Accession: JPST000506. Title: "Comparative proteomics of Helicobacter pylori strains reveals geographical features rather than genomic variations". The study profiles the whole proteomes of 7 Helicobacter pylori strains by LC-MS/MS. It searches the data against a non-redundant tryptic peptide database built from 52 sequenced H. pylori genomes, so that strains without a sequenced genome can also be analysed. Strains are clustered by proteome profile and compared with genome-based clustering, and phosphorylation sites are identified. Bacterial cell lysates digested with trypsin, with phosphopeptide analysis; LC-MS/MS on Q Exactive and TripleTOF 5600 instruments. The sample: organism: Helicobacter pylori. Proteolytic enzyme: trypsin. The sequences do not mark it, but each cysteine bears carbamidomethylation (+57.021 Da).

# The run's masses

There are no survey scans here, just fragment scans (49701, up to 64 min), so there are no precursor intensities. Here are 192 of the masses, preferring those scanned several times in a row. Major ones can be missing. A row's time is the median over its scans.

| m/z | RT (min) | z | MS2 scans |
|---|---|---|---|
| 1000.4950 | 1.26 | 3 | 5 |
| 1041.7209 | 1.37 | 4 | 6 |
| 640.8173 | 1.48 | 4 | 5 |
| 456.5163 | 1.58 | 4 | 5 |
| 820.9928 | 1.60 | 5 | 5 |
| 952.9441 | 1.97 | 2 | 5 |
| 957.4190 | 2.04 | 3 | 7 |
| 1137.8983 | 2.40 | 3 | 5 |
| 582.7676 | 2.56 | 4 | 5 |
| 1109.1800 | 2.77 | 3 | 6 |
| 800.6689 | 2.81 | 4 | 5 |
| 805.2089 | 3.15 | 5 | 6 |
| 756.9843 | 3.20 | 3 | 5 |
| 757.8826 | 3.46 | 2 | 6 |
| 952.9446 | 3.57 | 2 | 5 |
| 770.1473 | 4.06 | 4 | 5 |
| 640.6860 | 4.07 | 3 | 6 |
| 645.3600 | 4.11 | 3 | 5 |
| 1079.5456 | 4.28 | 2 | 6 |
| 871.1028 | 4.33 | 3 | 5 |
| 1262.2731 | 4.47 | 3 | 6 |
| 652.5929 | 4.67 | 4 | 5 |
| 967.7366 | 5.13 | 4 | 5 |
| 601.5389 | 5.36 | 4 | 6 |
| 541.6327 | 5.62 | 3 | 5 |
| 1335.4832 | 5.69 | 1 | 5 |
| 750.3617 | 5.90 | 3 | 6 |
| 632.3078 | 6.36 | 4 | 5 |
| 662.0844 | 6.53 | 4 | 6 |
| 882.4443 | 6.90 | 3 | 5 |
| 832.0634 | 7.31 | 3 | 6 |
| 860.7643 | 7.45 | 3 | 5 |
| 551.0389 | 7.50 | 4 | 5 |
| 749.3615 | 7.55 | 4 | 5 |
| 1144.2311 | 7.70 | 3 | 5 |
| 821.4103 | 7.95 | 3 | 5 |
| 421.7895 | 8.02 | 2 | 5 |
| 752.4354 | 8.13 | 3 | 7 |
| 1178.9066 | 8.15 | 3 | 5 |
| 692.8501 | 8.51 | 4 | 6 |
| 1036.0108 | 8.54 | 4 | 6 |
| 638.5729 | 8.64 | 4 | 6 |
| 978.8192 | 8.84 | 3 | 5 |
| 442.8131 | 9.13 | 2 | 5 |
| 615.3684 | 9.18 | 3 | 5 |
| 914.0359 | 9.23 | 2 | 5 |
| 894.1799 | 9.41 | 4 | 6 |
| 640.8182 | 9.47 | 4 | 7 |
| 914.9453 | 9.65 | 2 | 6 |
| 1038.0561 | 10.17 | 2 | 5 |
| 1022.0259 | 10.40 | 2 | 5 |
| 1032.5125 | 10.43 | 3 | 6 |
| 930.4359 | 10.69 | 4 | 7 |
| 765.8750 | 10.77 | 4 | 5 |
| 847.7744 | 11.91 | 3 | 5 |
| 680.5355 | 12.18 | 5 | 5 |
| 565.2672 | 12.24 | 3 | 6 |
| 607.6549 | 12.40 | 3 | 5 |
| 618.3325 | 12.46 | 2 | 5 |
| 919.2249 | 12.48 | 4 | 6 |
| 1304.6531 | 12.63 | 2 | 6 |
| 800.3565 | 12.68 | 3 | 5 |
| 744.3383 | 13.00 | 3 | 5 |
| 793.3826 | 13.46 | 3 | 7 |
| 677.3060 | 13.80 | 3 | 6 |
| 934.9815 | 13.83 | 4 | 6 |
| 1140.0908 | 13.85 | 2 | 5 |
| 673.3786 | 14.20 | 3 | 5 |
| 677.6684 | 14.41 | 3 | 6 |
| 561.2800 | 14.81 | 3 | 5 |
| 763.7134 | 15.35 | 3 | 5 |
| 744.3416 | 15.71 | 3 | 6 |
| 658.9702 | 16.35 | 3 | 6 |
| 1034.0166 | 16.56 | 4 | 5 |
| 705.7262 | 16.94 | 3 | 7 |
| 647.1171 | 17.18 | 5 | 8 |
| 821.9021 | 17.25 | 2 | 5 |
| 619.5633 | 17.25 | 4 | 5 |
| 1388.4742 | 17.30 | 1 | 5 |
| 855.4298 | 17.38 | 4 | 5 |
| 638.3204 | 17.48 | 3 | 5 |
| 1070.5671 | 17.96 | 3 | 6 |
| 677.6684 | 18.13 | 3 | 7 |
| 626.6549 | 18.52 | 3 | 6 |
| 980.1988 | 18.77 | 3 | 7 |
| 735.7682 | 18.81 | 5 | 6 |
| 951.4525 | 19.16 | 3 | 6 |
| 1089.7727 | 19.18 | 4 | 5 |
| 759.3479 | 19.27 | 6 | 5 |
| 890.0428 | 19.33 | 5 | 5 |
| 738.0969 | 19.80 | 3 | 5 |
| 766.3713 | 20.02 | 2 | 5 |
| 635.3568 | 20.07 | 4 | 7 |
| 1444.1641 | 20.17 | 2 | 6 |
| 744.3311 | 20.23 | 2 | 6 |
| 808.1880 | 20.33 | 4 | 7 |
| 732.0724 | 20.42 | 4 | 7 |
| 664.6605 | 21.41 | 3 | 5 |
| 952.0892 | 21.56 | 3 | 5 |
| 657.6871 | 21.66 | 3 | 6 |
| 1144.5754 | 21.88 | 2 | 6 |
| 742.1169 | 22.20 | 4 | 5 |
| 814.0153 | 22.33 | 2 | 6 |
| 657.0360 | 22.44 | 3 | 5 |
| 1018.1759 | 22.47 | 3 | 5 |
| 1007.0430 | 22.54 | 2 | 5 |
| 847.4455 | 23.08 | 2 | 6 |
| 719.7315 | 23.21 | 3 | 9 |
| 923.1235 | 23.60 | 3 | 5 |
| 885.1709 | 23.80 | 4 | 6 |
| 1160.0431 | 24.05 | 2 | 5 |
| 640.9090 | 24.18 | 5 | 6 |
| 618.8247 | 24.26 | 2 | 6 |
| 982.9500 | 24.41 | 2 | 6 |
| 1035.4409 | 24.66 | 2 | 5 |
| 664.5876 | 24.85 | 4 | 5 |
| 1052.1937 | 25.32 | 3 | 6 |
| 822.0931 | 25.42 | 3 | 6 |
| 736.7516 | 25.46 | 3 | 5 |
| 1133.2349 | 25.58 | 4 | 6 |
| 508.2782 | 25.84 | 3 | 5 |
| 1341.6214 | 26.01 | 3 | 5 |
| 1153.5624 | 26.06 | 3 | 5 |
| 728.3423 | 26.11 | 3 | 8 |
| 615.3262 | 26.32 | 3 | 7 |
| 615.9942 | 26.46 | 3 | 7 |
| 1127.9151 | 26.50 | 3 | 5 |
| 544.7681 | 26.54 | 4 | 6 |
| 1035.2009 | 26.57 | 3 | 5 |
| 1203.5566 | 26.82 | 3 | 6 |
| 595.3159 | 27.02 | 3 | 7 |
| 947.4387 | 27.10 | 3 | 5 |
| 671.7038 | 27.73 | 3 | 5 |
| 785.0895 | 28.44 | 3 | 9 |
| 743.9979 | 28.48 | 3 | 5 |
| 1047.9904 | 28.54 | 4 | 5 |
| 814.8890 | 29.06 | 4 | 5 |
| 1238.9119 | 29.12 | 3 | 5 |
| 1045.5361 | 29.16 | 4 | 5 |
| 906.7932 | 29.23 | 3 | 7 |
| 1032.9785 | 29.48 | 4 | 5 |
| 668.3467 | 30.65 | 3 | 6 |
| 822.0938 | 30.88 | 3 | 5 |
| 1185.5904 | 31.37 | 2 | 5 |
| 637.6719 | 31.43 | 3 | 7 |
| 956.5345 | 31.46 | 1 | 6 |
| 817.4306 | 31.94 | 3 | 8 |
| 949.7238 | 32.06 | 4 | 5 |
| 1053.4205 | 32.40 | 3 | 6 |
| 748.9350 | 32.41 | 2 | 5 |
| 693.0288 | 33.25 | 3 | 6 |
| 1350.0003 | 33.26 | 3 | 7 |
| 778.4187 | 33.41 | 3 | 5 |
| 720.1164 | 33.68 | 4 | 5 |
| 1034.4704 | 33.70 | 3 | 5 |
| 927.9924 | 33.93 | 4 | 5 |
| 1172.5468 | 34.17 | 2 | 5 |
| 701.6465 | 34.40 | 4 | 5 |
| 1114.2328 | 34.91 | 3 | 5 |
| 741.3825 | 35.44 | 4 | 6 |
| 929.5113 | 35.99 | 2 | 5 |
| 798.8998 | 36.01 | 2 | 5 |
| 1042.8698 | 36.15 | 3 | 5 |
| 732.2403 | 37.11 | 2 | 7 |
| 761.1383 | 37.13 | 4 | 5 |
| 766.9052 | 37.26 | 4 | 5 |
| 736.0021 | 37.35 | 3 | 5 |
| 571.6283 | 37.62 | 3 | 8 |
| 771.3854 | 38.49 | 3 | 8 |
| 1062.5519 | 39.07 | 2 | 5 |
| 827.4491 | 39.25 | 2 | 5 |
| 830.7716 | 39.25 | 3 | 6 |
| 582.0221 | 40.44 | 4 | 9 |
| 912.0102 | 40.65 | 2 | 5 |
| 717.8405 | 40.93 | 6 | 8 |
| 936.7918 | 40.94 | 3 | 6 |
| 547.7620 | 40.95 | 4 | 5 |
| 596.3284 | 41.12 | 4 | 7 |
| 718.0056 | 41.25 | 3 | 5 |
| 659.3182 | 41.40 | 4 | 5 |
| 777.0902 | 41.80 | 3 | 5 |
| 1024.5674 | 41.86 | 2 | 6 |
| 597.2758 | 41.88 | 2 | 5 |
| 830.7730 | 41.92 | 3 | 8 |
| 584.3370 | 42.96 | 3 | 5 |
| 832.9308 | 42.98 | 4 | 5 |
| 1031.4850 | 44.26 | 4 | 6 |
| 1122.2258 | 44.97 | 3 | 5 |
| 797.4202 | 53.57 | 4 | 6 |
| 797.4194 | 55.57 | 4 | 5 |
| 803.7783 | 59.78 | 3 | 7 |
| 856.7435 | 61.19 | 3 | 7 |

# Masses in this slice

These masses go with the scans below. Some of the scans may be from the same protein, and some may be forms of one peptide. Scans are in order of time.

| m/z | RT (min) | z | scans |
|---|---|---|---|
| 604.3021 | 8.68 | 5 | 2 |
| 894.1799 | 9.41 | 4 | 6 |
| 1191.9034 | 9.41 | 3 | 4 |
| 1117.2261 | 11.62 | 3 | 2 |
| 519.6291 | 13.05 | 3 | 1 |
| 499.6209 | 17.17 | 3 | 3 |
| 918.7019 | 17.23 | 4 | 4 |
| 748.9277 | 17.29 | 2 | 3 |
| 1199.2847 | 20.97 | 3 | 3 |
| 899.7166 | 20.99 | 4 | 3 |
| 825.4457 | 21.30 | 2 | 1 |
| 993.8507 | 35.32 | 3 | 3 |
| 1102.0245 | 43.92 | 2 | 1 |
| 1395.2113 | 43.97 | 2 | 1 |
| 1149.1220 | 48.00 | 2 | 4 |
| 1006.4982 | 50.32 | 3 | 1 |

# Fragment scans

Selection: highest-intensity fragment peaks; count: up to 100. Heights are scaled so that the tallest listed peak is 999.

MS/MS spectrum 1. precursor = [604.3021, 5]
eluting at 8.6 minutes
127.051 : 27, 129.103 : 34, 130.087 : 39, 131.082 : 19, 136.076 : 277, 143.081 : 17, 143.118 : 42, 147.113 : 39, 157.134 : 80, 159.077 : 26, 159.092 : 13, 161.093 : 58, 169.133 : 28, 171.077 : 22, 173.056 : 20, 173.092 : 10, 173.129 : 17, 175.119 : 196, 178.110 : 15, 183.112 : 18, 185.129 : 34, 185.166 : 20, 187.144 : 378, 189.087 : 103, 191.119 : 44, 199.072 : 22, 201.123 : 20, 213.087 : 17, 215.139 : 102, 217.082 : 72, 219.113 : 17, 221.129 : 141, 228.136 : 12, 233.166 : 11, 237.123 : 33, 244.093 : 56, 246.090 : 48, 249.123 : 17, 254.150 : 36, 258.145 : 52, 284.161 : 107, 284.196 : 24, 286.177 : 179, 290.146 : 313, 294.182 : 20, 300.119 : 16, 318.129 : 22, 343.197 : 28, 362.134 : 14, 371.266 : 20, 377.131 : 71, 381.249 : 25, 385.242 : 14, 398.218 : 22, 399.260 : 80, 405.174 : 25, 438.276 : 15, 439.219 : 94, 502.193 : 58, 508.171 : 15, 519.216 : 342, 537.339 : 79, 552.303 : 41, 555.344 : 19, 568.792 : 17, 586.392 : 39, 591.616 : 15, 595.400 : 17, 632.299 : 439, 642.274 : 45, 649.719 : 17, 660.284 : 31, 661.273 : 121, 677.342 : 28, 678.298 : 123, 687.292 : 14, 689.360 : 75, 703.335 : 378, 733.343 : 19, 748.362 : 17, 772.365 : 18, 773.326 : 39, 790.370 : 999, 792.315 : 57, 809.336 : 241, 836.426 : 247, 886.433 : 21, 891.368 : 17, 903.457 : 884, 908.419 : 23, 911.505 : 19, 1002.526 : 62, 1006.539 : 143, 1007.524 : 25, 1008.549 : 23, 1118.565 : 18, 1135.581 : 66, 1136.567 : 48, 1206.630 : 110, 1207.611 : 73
What each peak is:
129.10	y1-H2O
130.09	y1-NH3
136.08	imm. Y
147.11	y1
187.14	a2
215.14	b2
228.14	internal GLG
258.15	y2-H2O
284.20	internal ALV
286.18	b3
300.12	internal SET-H2O
318.13	internal SET
371.27	a4
381.25	b4-H2O
398.22	internal IFH
399.26	b4
439.22	y3
537.34	b6-H2O
552.30	y4
555.34	b6
677.34	y11^2+
689.36	y5
836.43	y6
908.42	y15-H2O^2+
1006.54	y8
1118.57	y9-NH3
1135.58	y9
1206.63	y10
Peptide: TIALVGLGDQDTYSETFAEGIFHIYEK
Estimated confidence: very high
Also possible: none
Likely co-fragmented peptide: TSLMMNMVLSALNDDR/3 at m/z 604.29, with y1 175.12, b2 189.09, y2 290.15, y3 405.17, y4 519.22, y5 632.30, b6 678.30, y6 703.34, y7 790.37, b7 809.34, y8 903.46, y9 1002.53

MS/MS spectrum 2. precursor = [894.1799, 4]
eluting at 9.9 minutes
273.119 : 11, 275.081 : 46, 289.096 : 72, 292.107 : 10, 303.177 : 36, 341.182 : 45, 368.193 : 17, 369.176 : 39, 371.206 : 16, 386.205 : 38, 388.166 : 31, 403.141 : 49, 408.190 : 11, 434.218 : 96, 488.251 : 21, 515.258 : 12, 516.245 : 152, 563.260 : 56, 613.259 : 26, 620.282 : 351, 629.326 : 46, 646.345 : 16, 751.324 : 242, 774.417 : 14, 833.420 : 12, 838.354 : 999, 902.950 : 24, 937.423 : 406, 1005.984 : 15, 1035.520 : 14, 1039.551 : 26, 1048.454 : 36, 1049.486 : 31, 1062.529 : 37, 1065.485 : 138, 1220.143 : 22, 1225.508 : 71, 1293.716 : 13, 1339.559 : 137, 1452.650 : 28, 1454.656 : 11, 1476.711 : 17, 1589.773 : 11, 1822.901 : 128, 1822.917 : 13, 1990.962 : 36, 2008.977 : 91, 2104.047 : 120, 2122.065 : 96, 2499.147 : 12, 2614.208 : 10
What each peak is:
273.12	b3
275.08	internal NC
289.10	internal CQ
303.18	y2
368.19	b4-H2O
369.18	b4-NH3
371.21	internal LAW
386.21	b4
388.17	internal LNC
403.14	internal NCQ
434.22	y3
515.26	b5-H2O
516.25	b5-NH3
563.26	y4
613.26	y10^2+
620.28	y5
629.33	b6-NH3
751.32	y6
774.42	b7
838.35	y7
902.95	b17-H2O^2+
937.42	y8
1048.45	y9-NH3
1065.49	y9
1225.51	y10
1339.56	y11
1452.65	y12
1822.90	b17
1990.96	b18-H2O
2008.98	b18
2122.07	b19
Peptide: QSGLFIQSEVDEHPALAWLLNCQVSMGEMQR
Estimated confidence: very high
Also possible: none

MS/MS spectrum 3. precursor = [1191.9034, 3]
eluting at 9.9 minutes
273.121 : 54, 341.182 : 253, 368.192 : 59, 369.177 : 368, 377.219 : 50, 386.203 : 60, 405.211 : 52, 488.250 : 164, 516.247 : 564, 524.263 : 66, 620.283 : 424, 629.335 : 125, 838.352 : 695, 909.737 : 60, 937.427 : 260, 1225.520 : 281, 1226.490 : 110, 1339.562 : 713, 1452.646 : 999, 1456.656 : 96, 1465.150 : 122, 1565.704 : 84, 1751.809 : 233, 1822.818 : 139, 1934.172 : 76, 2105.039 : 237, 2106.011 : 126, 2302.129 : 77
The same neutral mass as scan 2, at another charge and at about the same time. Shared peaks include scan 2's b3, b4, y5, y7, y8, y10, y11 and y12.
What each peak is:
273.12	b3
368.19	b4-H2O
369.18	b4-NH3
386.20	b4
516.25	b5-NH3
620.28	y5
629.34	b6-NH3
838.35	y7
937.43	y8
1225.52	y10
1339.56	y11
1452.65	y12
1751.81	y14
2105.04	b19-NH3
Peptide: QSGLFIQSEVDEHPALAWLLNCQVSMGEMQR
Estimated confidence: high
Also possible: none

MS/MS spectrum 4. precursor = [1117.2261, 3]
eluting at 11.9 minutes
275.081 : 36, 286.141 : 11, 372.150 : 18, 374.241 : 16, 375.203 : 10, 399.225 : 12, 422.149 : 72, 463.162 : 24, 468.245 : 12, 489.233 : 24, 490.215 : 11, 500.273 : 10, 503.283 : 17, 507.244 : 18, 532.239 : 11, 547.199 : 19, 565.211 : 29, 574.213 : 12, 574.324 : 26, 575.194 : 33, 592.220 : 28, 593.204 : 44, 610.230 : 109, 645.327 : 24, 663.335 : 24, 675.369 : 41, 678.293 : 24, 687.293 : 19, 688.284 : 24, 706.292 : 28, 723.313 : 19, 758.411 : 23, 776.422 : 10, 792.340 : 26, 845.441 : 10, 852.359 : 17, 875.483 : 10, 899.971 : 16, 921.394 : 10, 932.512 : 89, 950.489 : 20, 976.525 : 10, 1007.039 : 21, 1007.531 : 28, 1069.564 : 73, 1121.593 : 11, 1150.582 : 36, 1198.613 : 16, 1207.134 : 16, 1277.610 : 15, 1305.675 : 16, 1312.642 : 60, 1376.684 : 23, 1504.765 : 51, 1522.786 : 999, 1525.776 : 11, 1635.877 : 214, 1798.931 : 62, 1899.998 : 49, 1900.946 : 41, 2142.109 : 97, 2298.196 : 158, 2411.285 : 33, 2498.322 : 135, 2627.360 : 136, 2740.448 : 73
What each peak is:
275.08	internal CN
374.24	y3
375.20	internal NFL
399.23	internal GVE(+14.02)V
422.15	internal CNF
463.16	b4
503.28	y4
507.24	internal E(+14.02)VTY
574.32	y5
592.22	b5-H2O
593.20	b5-NH3
610.23	b5
675.37	y6
706.29	b6-NH3
723.31	b6
852.36	b7
875.48	y8
899.97	y16^2+
932.51	y9
950.49	y17^2+
1069.56	y10
1198.61	y11
1305.68	y24-NH3^2+
1312.64	y12
1504.77	y14-H2O
1522.79	y14
1635.88	y15
1798.93	y16
1900.00	y17
2142.11	y19
2298.20	y21
2411.29	y22
2498.32	y23
2627.36	y24
2740.45	y25
Peptide: STCNFLESLGVE(+14.02)VTYLPINEHGSITAEQVK
Estimated confidence: moderate
Also possible: none

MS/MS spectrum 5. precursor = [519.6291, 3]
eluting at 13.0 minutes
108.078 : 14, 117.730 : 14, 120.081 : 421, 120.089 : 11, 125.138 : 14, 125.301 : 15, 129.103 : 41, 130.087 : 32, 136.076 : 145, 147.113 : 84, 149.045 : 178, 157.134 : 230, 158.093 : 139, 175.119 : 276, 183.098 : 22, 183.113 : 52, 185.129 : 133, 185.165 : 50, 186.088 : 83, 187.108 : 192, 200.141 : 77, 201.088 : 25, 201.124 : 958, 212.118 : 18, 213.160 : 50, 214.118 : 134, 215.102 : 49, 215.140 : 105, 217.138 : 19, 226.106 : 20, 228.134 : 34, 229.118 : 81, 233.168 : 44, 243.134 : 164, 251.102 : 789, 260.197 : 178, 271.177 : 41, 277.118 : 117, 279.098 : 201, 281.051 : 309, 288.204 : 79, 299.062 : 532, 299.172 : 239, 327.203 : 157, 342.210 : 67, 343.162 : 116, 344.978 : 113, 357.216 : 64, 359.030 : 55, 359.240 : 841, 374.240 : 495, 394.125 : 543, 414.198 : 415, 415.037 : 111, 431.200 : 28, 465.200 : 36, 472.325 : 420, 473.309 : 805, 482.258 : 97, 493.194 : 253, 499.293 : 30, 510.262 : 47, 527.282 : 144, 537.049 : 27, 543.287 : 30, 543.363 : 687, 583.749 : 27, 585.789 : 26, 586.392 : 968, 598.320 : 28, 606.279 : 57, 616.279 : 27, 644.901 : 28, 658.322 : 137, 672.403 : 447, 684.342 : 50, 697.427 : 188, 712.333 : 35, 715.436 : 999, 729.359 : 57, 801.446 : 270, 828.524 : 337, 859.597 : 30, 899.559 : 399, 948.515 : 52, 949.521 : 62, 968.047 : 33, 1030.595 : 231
What each peak is:
129.10	y1-H2O
130.09	y1-NH3
147.11	y1
157.13	internal AL-CO
158.09	internal NA-CO
185.13	internal AL
185.17	internal LV-CO
186.09	internal NA
200.14	internal LN-CO
201.12	a2
213.16	internal LV
214.12	internal VN
215.14	internal LE-CO
228.13	internal LN
229.12	b2
243.13	internal LE
260.20	y2
299.17	internal LNA
327.20	internal LVN
343.16	b3
357.22	y3-NH3
374.24	y3
414.20	b4
473.31	y4
510.26	b5-NH3
527.28	b5
586.39	y5
658.32	b6
697.43	y6-H2O
712.33	b7-NH3
715.44	y6
729.36	b7
828.52	y7
899.56	y8
1030.60	y9
Peptide: DLNALMALELVNLK
Estimated confidence: very high
Also possible: none
Likely co-fragmented peptide: DYDVLFEEAIALR/3 at m/z 518.60, with y1 175.12, b2 279.10, y2 288.20, y3 359.24, b3 394.13, y4 472.33, b4 493.19, y5 543.36, b5 606.28, y6 672.40, y7 801.45, y8 948.52

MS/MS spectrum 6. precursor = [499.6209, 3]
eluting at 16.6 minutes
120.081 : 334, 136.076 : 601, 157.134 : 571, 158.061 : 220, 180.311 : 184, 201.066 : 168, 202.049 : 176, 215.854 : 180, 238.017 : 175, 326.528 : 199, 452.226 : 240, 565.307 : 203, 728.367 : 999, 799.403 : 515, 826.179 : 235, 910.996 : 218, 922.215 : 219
What each peak is:
136.08	imm. Y
157.13	a2
452.23	y3
565.31	y4
728.37	y5
799.40	y6
Peptide: ALLSSLIAYLNYR
Estimated confidence: high
Also possible: none

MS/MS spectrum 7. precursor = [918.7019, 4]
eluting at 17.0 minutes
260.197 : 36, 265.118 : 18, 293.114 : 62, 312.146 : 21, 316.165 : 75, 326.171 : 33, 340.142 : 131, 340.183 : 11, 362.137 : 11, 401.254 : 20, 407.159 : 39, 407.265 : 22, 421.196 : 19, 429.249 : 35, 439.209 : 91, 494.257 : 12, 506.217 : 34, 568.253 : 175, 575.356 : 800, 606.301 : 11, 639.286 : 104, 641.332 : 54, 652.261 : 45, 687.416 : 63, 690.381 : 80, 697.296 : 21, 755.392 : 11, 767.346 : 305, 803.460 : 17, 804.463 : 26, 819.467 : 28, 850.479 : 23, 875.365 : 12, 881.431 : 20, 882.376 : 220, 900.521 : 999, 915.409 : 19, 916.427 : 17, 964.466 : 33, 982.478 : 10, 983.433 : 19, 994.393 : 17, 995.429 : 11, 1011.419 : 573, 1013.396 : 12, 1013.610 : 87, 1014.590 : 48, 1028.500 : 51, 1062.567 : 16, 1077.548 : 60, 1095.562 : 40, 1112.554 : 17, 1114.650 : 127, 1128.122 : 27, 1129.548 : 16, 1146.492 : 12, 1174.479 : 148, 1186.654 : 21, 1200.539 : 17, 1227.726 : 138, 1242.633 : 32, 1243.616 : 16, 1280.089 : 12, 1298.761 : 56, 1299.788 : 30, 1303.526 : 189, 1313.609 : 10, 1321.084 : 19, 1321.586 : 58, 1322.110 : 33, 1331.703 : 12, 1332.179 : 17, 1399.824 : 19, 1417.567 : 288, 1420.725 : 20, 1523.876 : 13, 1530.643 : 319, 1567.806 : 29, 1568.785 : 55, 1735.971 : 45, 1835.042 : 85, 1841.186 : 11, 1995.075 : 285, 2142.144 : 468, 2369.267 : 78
What each peak is:
260.20	y2
265.12	internal EY-CO
293.11	internal EY
312.15	a2
316.17	internal PAF
326.17	internal PID
340.14	b2
407.16	internal YEN
407.27	y3
421.20	b3-H2O
429.25	internal PAFL
439.21	b3
494.26	internal PIDPA
506.22	b8^2+
568.25	b4
575.36	y5
639.29	b5
641.33	internal PIDPAF
652.26	b10^2+
690.38	y6
767.35	b6
803.46	y7
882.38	b7
900.52	y8
994.39	b8-NH3
1011.42	b8
1013.61	y9
1062.57	y19-H2O^2+
1114.65	y10
1128.12	y20^2+
1146.49	a9
1174.48	b9
1227.73	y11
1298.76	y12
1303.53	b10
1321.08	b22-H2O^2+
1321.59	b22-NH3^2+
1417.57	b11
1530.64	b12
1735.97	y16
1835.04	y17
1995.08	y18
2142.14	y19
2369.27	y21
Peptide: H(+15.99)WVEAQDEYENLFCVVNSHAITLPIDPAFLK
Estimated confidence: low
Also possible: HW(+15.99)VEAQDEYENLFCVVNSHAITLPIDPAFLK (very low)
The peaks do not settle the modification site.

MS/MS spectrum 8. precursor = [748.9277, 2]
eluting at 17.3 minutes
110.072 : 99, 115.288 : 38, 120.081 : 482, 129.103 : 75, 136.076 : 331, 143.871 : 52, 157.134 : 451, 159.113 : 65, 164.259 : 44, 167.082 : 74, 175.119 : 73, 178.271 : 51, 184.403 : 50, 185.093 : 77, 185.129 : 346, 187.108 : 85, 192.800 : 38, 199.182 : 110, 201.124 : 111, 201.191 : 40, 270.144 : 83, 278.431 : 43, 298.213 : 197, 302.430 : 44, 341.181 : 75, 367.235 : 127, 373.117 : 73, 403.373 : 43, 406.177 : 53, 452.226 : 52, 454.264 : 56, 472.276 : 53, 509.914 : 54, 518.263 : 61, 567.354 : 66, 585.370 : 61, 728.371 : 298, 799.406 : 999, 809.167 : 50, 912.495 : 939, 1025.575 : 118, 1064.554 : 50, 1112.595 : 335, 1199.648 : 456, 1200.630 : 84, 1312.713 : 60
Same neutral mass as scan 6, at another charge. Shared peaks include that scan's y3, y5 and y6.
What each peak is:
136.08	imm. Y
157.13	a2
175.12	y1
185.13	b2
201.12	internal LS
298.21	b3
367.24	b4-H2O
452.23	y3
454.26	b5-H2O
472.28	b5
567.35	b6-H2O
585.37	b6
728.37	y5
799.41	y6
912.50	y7
1025.58	y8
1112.60	y9
1199.65	y10
1312.71	y11
Peptide: ALLSSLIAYLNYR
Estimated confidence: very high
Also possible: none

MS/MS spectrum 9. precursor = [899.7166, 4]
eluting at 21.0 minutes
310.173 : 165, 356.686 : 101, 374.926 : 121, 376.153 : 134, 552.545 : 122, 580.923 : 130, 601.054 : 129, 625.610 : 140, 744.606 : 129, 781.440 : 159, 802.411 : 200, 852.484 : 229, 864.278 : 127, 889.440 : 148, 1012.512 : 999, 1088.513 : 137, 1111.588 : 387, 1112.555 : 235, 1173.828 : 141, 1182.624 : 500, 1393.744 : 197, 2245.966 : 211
What each peak is:
310.17	y2
376.15	internal IM(+15.99)D
781.44	y7
802.41	b7
852.48	y8
889.44	b8
1012.51	y9
1111.59	y10
1182.62	y11
Peptide: AEIM(+15.99)DLLSPIGGVYQAGTLSGNPLAVCAGLSTLYK
Estimated confidence: low
Also possible: none

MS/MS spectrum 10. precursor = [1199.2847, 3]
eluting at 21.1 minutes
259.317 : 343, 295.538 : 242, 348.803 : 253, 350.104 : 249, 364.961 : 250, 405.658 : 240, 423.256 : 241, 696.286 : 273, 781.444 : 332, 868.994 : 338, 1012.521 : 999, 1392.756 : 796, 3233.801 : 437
What each peak is:
423.26	y3
781.44	y7
1012.52	y9
1392.76	y13
Peptide: AEIM(+15.99)DLLSPIGGVYQAGTLSGNPLAVCAGLSTLYK
Estimated confidence: low
Also possible: none

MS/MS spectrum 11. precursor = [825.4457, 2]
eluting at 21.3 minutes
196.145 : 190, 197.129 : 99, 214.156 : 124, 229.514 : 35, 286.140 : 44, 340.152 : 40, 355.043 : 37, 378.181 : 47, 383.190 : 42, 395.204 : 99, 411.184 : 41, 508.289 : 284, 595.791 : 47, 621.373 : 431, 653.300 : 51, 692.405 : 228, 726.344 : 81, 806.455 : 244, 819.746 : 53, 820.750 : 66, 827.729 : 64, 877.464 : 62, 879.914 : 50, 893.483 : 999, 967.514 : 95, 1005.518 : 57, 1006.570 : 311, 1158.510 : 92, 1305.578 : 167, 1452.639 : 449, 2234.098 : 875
What each peak is: none made
Peptide: none found

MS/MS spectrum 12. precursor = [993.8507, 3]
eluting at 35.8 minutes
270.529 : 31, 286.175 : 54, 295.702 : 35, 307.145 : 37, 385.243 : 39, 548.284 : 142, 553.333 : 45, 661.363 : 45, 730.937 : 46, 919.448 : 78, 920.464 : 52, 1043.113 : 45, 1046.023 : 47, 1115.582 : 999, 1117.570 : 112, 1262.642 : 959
What each peak is:
286.18	b3
307.15	y2
385.24	b4
548.28	y5
553.33	b6-H2O
661.36	y6
919.45	y8
Peptide: TALVSVMWANNETGLIFPIEEIGAICK selected as M+3
Estimated confidence: low
Also possible: none

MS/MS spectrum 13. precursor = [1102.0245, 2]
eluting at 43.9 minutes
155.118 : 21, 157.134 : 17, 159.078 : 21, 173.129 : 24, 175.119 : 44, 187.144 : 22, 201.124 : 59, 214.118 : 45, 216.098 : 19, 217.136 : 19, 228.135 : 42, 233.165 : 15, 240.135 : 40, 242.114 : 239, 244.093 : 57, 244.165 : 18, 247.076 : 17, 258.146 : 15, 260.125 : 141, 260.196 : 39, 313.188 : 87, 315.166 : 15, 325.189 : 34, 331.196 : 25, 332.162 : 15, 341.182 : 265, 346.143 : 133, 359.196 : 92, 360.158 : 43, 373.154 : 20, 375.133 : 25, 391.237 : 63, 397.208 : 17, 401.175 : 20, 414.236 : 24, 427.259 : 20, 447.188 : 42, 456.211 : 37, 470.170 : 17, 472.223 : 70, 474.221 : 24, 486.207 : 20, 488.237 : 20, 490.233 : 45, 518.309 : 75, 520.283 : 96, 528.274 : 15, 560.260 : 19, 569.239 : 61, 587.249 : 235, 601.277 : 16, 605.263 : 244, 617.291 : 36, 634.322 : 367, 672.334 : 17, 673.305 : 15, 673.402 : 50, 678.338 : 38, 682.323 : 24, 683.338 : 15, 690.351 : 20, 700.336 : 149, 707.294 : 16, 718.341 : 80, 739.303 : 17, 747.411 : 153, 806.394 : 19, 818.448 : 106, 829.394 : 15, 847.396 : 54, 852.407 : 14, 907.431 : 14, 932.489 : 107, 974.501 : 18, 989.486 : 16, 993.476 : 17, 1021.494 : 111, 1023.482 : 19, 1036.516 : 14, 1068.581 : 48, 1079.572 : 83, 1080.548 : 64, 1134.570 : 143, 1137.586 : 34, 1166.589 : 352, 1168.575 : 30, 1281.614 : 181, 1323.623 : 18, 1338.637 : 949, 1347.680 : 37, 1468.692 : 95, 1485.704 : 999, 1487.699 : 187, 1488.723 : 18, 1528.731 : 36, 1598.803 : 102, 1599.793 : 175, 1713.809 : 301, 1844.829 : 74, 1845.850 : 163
What each peak is:
159.08	b2
173.13	internal TV-CO
201.12	internal TV
216.10	internal NE-CO
228.14	internal IN
240.14	internal GTV-H2O
242.11	b3-H2O
244.09	internal NE
247.08	internal MD
258.15	internal GTV
260.13	b3
260.20	y2
331.20	a4
332.16	internal TVM
341.18	b4-H2O
346.14	internal VMD
359.20	b4
360.16	internal MDI
375.13	internal NEM
391.24	y3
447.19	internal TVMD
472.22	b5-H2O
490.23	b5
520.28	y4
587.25	b6-H2O
605.26	b6
617.29	y5-NH3
634.32	y5
690.35	a7
700.34	b7-H2O
718.34	b7
747.41	y6
818.45	y7
847.40	b8-H2O
932.49	y8
1079.57	y9
1166.59	y10
1281.61	y11
1338.64	y12
1468.69	y13-NH3
1485.70	y13
1598.80	y14
1713.81	y15
1844.83	y16
Peptide: TGTVMDIFGDSFNAINEMIK
Estimated confidence: very high
Also possible: none

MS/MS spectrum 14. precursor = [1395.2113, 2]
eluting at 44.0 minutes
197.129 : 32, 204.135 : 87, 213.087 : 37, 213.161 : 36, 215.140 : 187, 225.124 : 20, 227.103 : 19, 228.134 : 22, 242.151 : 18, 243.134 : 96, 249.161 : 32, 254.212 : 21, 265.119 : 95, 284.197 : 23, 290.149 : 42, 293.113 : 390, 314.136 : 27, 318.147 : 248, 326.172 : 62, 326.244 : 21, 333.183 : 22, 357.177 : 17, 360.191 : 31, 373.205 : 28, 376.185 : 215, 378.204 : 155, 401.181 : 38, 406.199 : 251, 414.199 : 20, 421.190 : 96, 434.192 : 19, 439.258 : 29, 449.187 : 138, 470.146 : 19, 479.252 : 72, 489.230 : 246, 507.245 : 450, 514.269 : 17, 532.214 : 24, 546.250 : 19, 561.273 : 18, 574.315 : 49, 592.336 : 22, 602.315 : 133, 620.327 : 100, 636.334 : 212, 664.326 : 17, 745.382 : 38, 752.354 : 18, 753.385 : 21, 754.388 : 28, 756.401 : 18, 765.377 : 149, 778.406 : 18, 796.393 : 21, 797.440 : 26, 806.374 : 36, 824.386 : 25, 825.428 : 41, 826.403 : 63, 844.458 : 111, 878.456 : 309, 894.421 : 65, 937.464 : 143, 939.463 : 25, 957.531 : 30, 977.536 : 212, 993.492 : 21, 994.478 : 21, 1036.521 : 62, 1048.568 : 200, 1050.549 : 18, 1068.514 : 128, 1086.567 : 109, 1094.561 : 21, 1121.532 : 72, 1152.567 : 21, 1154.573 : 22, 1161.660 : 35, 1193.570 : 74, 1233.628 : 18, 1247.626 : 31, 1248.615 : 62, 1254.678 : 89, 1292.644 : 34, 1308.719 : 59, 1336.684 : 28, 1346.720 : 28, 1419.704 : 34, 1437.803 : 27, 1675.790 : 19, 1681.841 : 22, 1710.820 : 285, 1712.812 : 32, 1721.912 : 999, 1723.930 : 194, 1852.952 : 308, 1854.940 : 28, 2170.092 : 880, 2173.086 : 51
What each peak is:
197.13	b2-H2O
204.14	y2
213.16	internal VL
215.14	b2
225.12	internal EL-H2O
243.13	internal EL
265.12	internal YE-CO
284.20	internal LAV
293.11	internal YE
318.15	internal PGY
360.19	b3-H2O
376.19	y4
378.20	b3
406.20	internal IYE
414.20	internal PSTQ
449.19	internal PGYM
479.25	a4
489.23	b4-H2O
507.25	b4
592.34	a5
602.32	b5-H2O
620.33	b5
636.33	y6
756.40	b7-H2O
765.38	y7
878.46	y8
937.46	b8
977.54	y9
1048.57	y10
1068.51	b9
1161.66	y11
1308.72	y12
1721.91	y16
1852.95	y17
2170.09	y20
Peptide: TIYELPGYMPSTQFLAVLEFIGDGK
Estimated confidence: very high
Also possible: none

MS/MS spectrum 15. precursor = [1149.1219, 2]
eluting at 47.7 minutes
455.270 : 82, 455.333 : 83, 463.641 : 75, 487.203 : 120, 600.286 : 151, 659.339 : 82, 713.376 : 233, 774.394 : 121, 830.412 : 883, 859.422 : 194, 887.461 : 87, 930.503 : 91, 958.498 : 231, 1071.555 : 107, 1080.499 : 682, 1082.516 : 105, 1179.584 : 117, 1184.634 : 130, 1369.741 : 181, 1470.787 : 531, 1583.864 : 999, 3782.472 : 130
What each peak is: none made
Peptide: unassigned
Some peaks fit a peptide that may have been co-isolated: EELDLIITNALIVDYTGIYK/2 at m/z 1148.62, with b4 487.20, b5 600.29, b6 713.38, y7 859.42, y12 1369.74, y13 1470.79, y14 1583.86

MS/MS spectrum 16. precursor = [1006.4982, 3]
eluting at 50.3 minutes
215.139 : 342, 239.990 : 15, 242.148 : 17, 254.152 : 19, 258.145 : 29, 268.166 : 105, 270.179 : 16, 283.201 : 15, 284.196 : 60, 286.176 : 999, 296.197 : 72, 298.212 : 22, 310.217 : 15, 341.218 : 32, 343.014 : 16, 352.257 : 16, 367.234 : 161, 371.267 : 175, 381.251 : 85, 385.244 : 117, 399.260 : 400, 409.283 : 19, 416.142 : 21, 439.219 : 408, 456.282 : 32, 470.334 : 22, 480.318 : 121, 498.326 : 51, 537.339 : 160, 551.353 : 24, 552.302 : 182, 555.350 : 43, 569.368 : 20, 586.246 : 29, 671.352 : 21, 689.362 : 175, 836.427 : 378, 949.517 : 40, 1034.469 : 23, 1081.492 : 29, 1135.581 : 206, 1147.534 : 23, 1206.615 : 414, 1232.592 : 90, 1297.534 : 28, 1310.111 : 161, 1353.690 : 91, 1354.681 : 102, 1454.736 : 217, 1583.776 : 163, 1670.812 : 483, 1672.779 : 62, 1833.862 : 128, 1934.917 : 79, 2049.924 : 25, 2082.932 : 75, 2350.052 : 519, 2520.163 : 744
The same neutral mass as scan 1, at another charge, but 42 min later. The peaks in common include that scan's b4, b6, y3, y4, y5, y6, y9 and y10.
What each peak is:
215.14	b2
258.15	y2-H2O
268.17	b3-H2O
270.18	internal LVG
284.20	internal ALV
286.18	b3
298.21	internal IAL
341.22	internal ALVG
371.27	a4
381.25	b4-H2O
399.26	b4
416.14	internal GDQD
439.22	y3
470.33	a5
480.32	b5-H2O
498.33	b5
537.34	b6-H2O
552.30	y4
555.35	b6
671.35	y5-H2O
689.36	y5
836.43	y6
949.52	y7
1135.58	y9
1206.62	y10
1310.11	y23^2+
1353.69	y11
1454.74	y12
1583.78	y13
1670.81	y14
1833.86	y15
1934.92	y16
2049.92	y17
2350.05	y20
2520.16	y22
Peptide: TIALVGLGDQDTYSETFAEGIFHIYEK
Estimated confidence: very high
Also possible: none

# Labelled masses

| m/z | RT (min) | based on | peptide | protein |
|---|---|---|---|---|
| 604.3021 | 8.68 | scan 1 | TIALVGLGDQDTYSETFAEGIFHIYEK | Flavodoxin (A0A086RPY4) |
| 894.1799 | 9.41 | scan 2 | QSGLFIQSEVDEHPALAWLLNCQVSMGEMQR | a variant or close relative of trpS |
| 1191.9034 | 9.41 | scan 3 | QSGLFIQSEVDEHPALAWLLNCQVSMGEMQR | a variant or close relative of trpS |
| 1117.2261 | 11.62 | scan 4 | STCNFLESLGVE(+14.02)VTYLPINEHGSITAEQVK (uncertain) | a variant or close relative of iscS, if the peptide is right |
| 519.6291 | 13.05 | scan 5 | DLNALMALELVNLK | a variant or close relative of Anaphase-promoting protein (A0A7K1NZI2) |
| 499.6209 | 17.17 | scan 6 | ALLSSLIAYLNYR | Anaphase-promoting protein (A0A7K1NZI2) |
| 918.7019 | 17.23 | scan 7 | H(+15.99)WVEAQDEYENLFCVVNSHAITLPIDPAFLK (only a guess) | trpS, if the peptide is right |
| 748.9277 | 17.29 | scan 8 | ALLSSLIAYLNYR | Anaphase-promoting protein (A0A7K1NZI2) |
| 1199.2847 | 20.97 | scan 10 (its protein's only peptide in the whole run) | AEIM(+15.99)DLLSPIGGVYQAGTLSGNPLAVCAGLSTLYK (uncertain) | a variant or close relative of hemL, if the peptide is right (rests on one peptide) |
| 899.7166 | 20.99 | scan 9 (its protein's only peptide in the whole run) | AEIM(+15.99)DLLSPIGGVYQAGTLSGNPLAVCAGLSTLYK (uncertain) | a variant or close relative of hemL, if the peptide is right (rests on one peptide) |
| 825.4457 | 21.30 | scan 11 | unknown | - |
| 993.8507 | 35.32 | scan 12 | TALVSVMWANNETGLIFPIEEIGAICK selected as M+3 (uncertain) | iscS, if the peptide is right |
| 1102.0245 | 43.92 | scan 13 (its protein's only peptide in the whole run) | TGTVMDIFGDSFNAINEMIK | Membrane protein (A0A1A9HG64) (rests on one peptide) |
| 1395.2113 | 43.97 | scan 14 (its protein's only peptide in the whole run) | TIYELPGYMPSTQFLAVLEFIGDGK | Thioredoxin fold domain-containing protein (A0ABD7CDU5) (rests on one peptide) |
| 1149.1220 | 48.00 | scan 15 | unknown | - |
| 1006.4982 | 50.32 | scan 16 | TIALVGLGDQDTYSETFAEGIFHIYEK | Flavodoxin (A0A086RPY4) |

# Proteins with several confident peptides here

- Scans 5, 6 and 8: 2 peptides of Anaphase-promoting protein (F7218_03060, A0A7K1NZI2) or of its close relatives.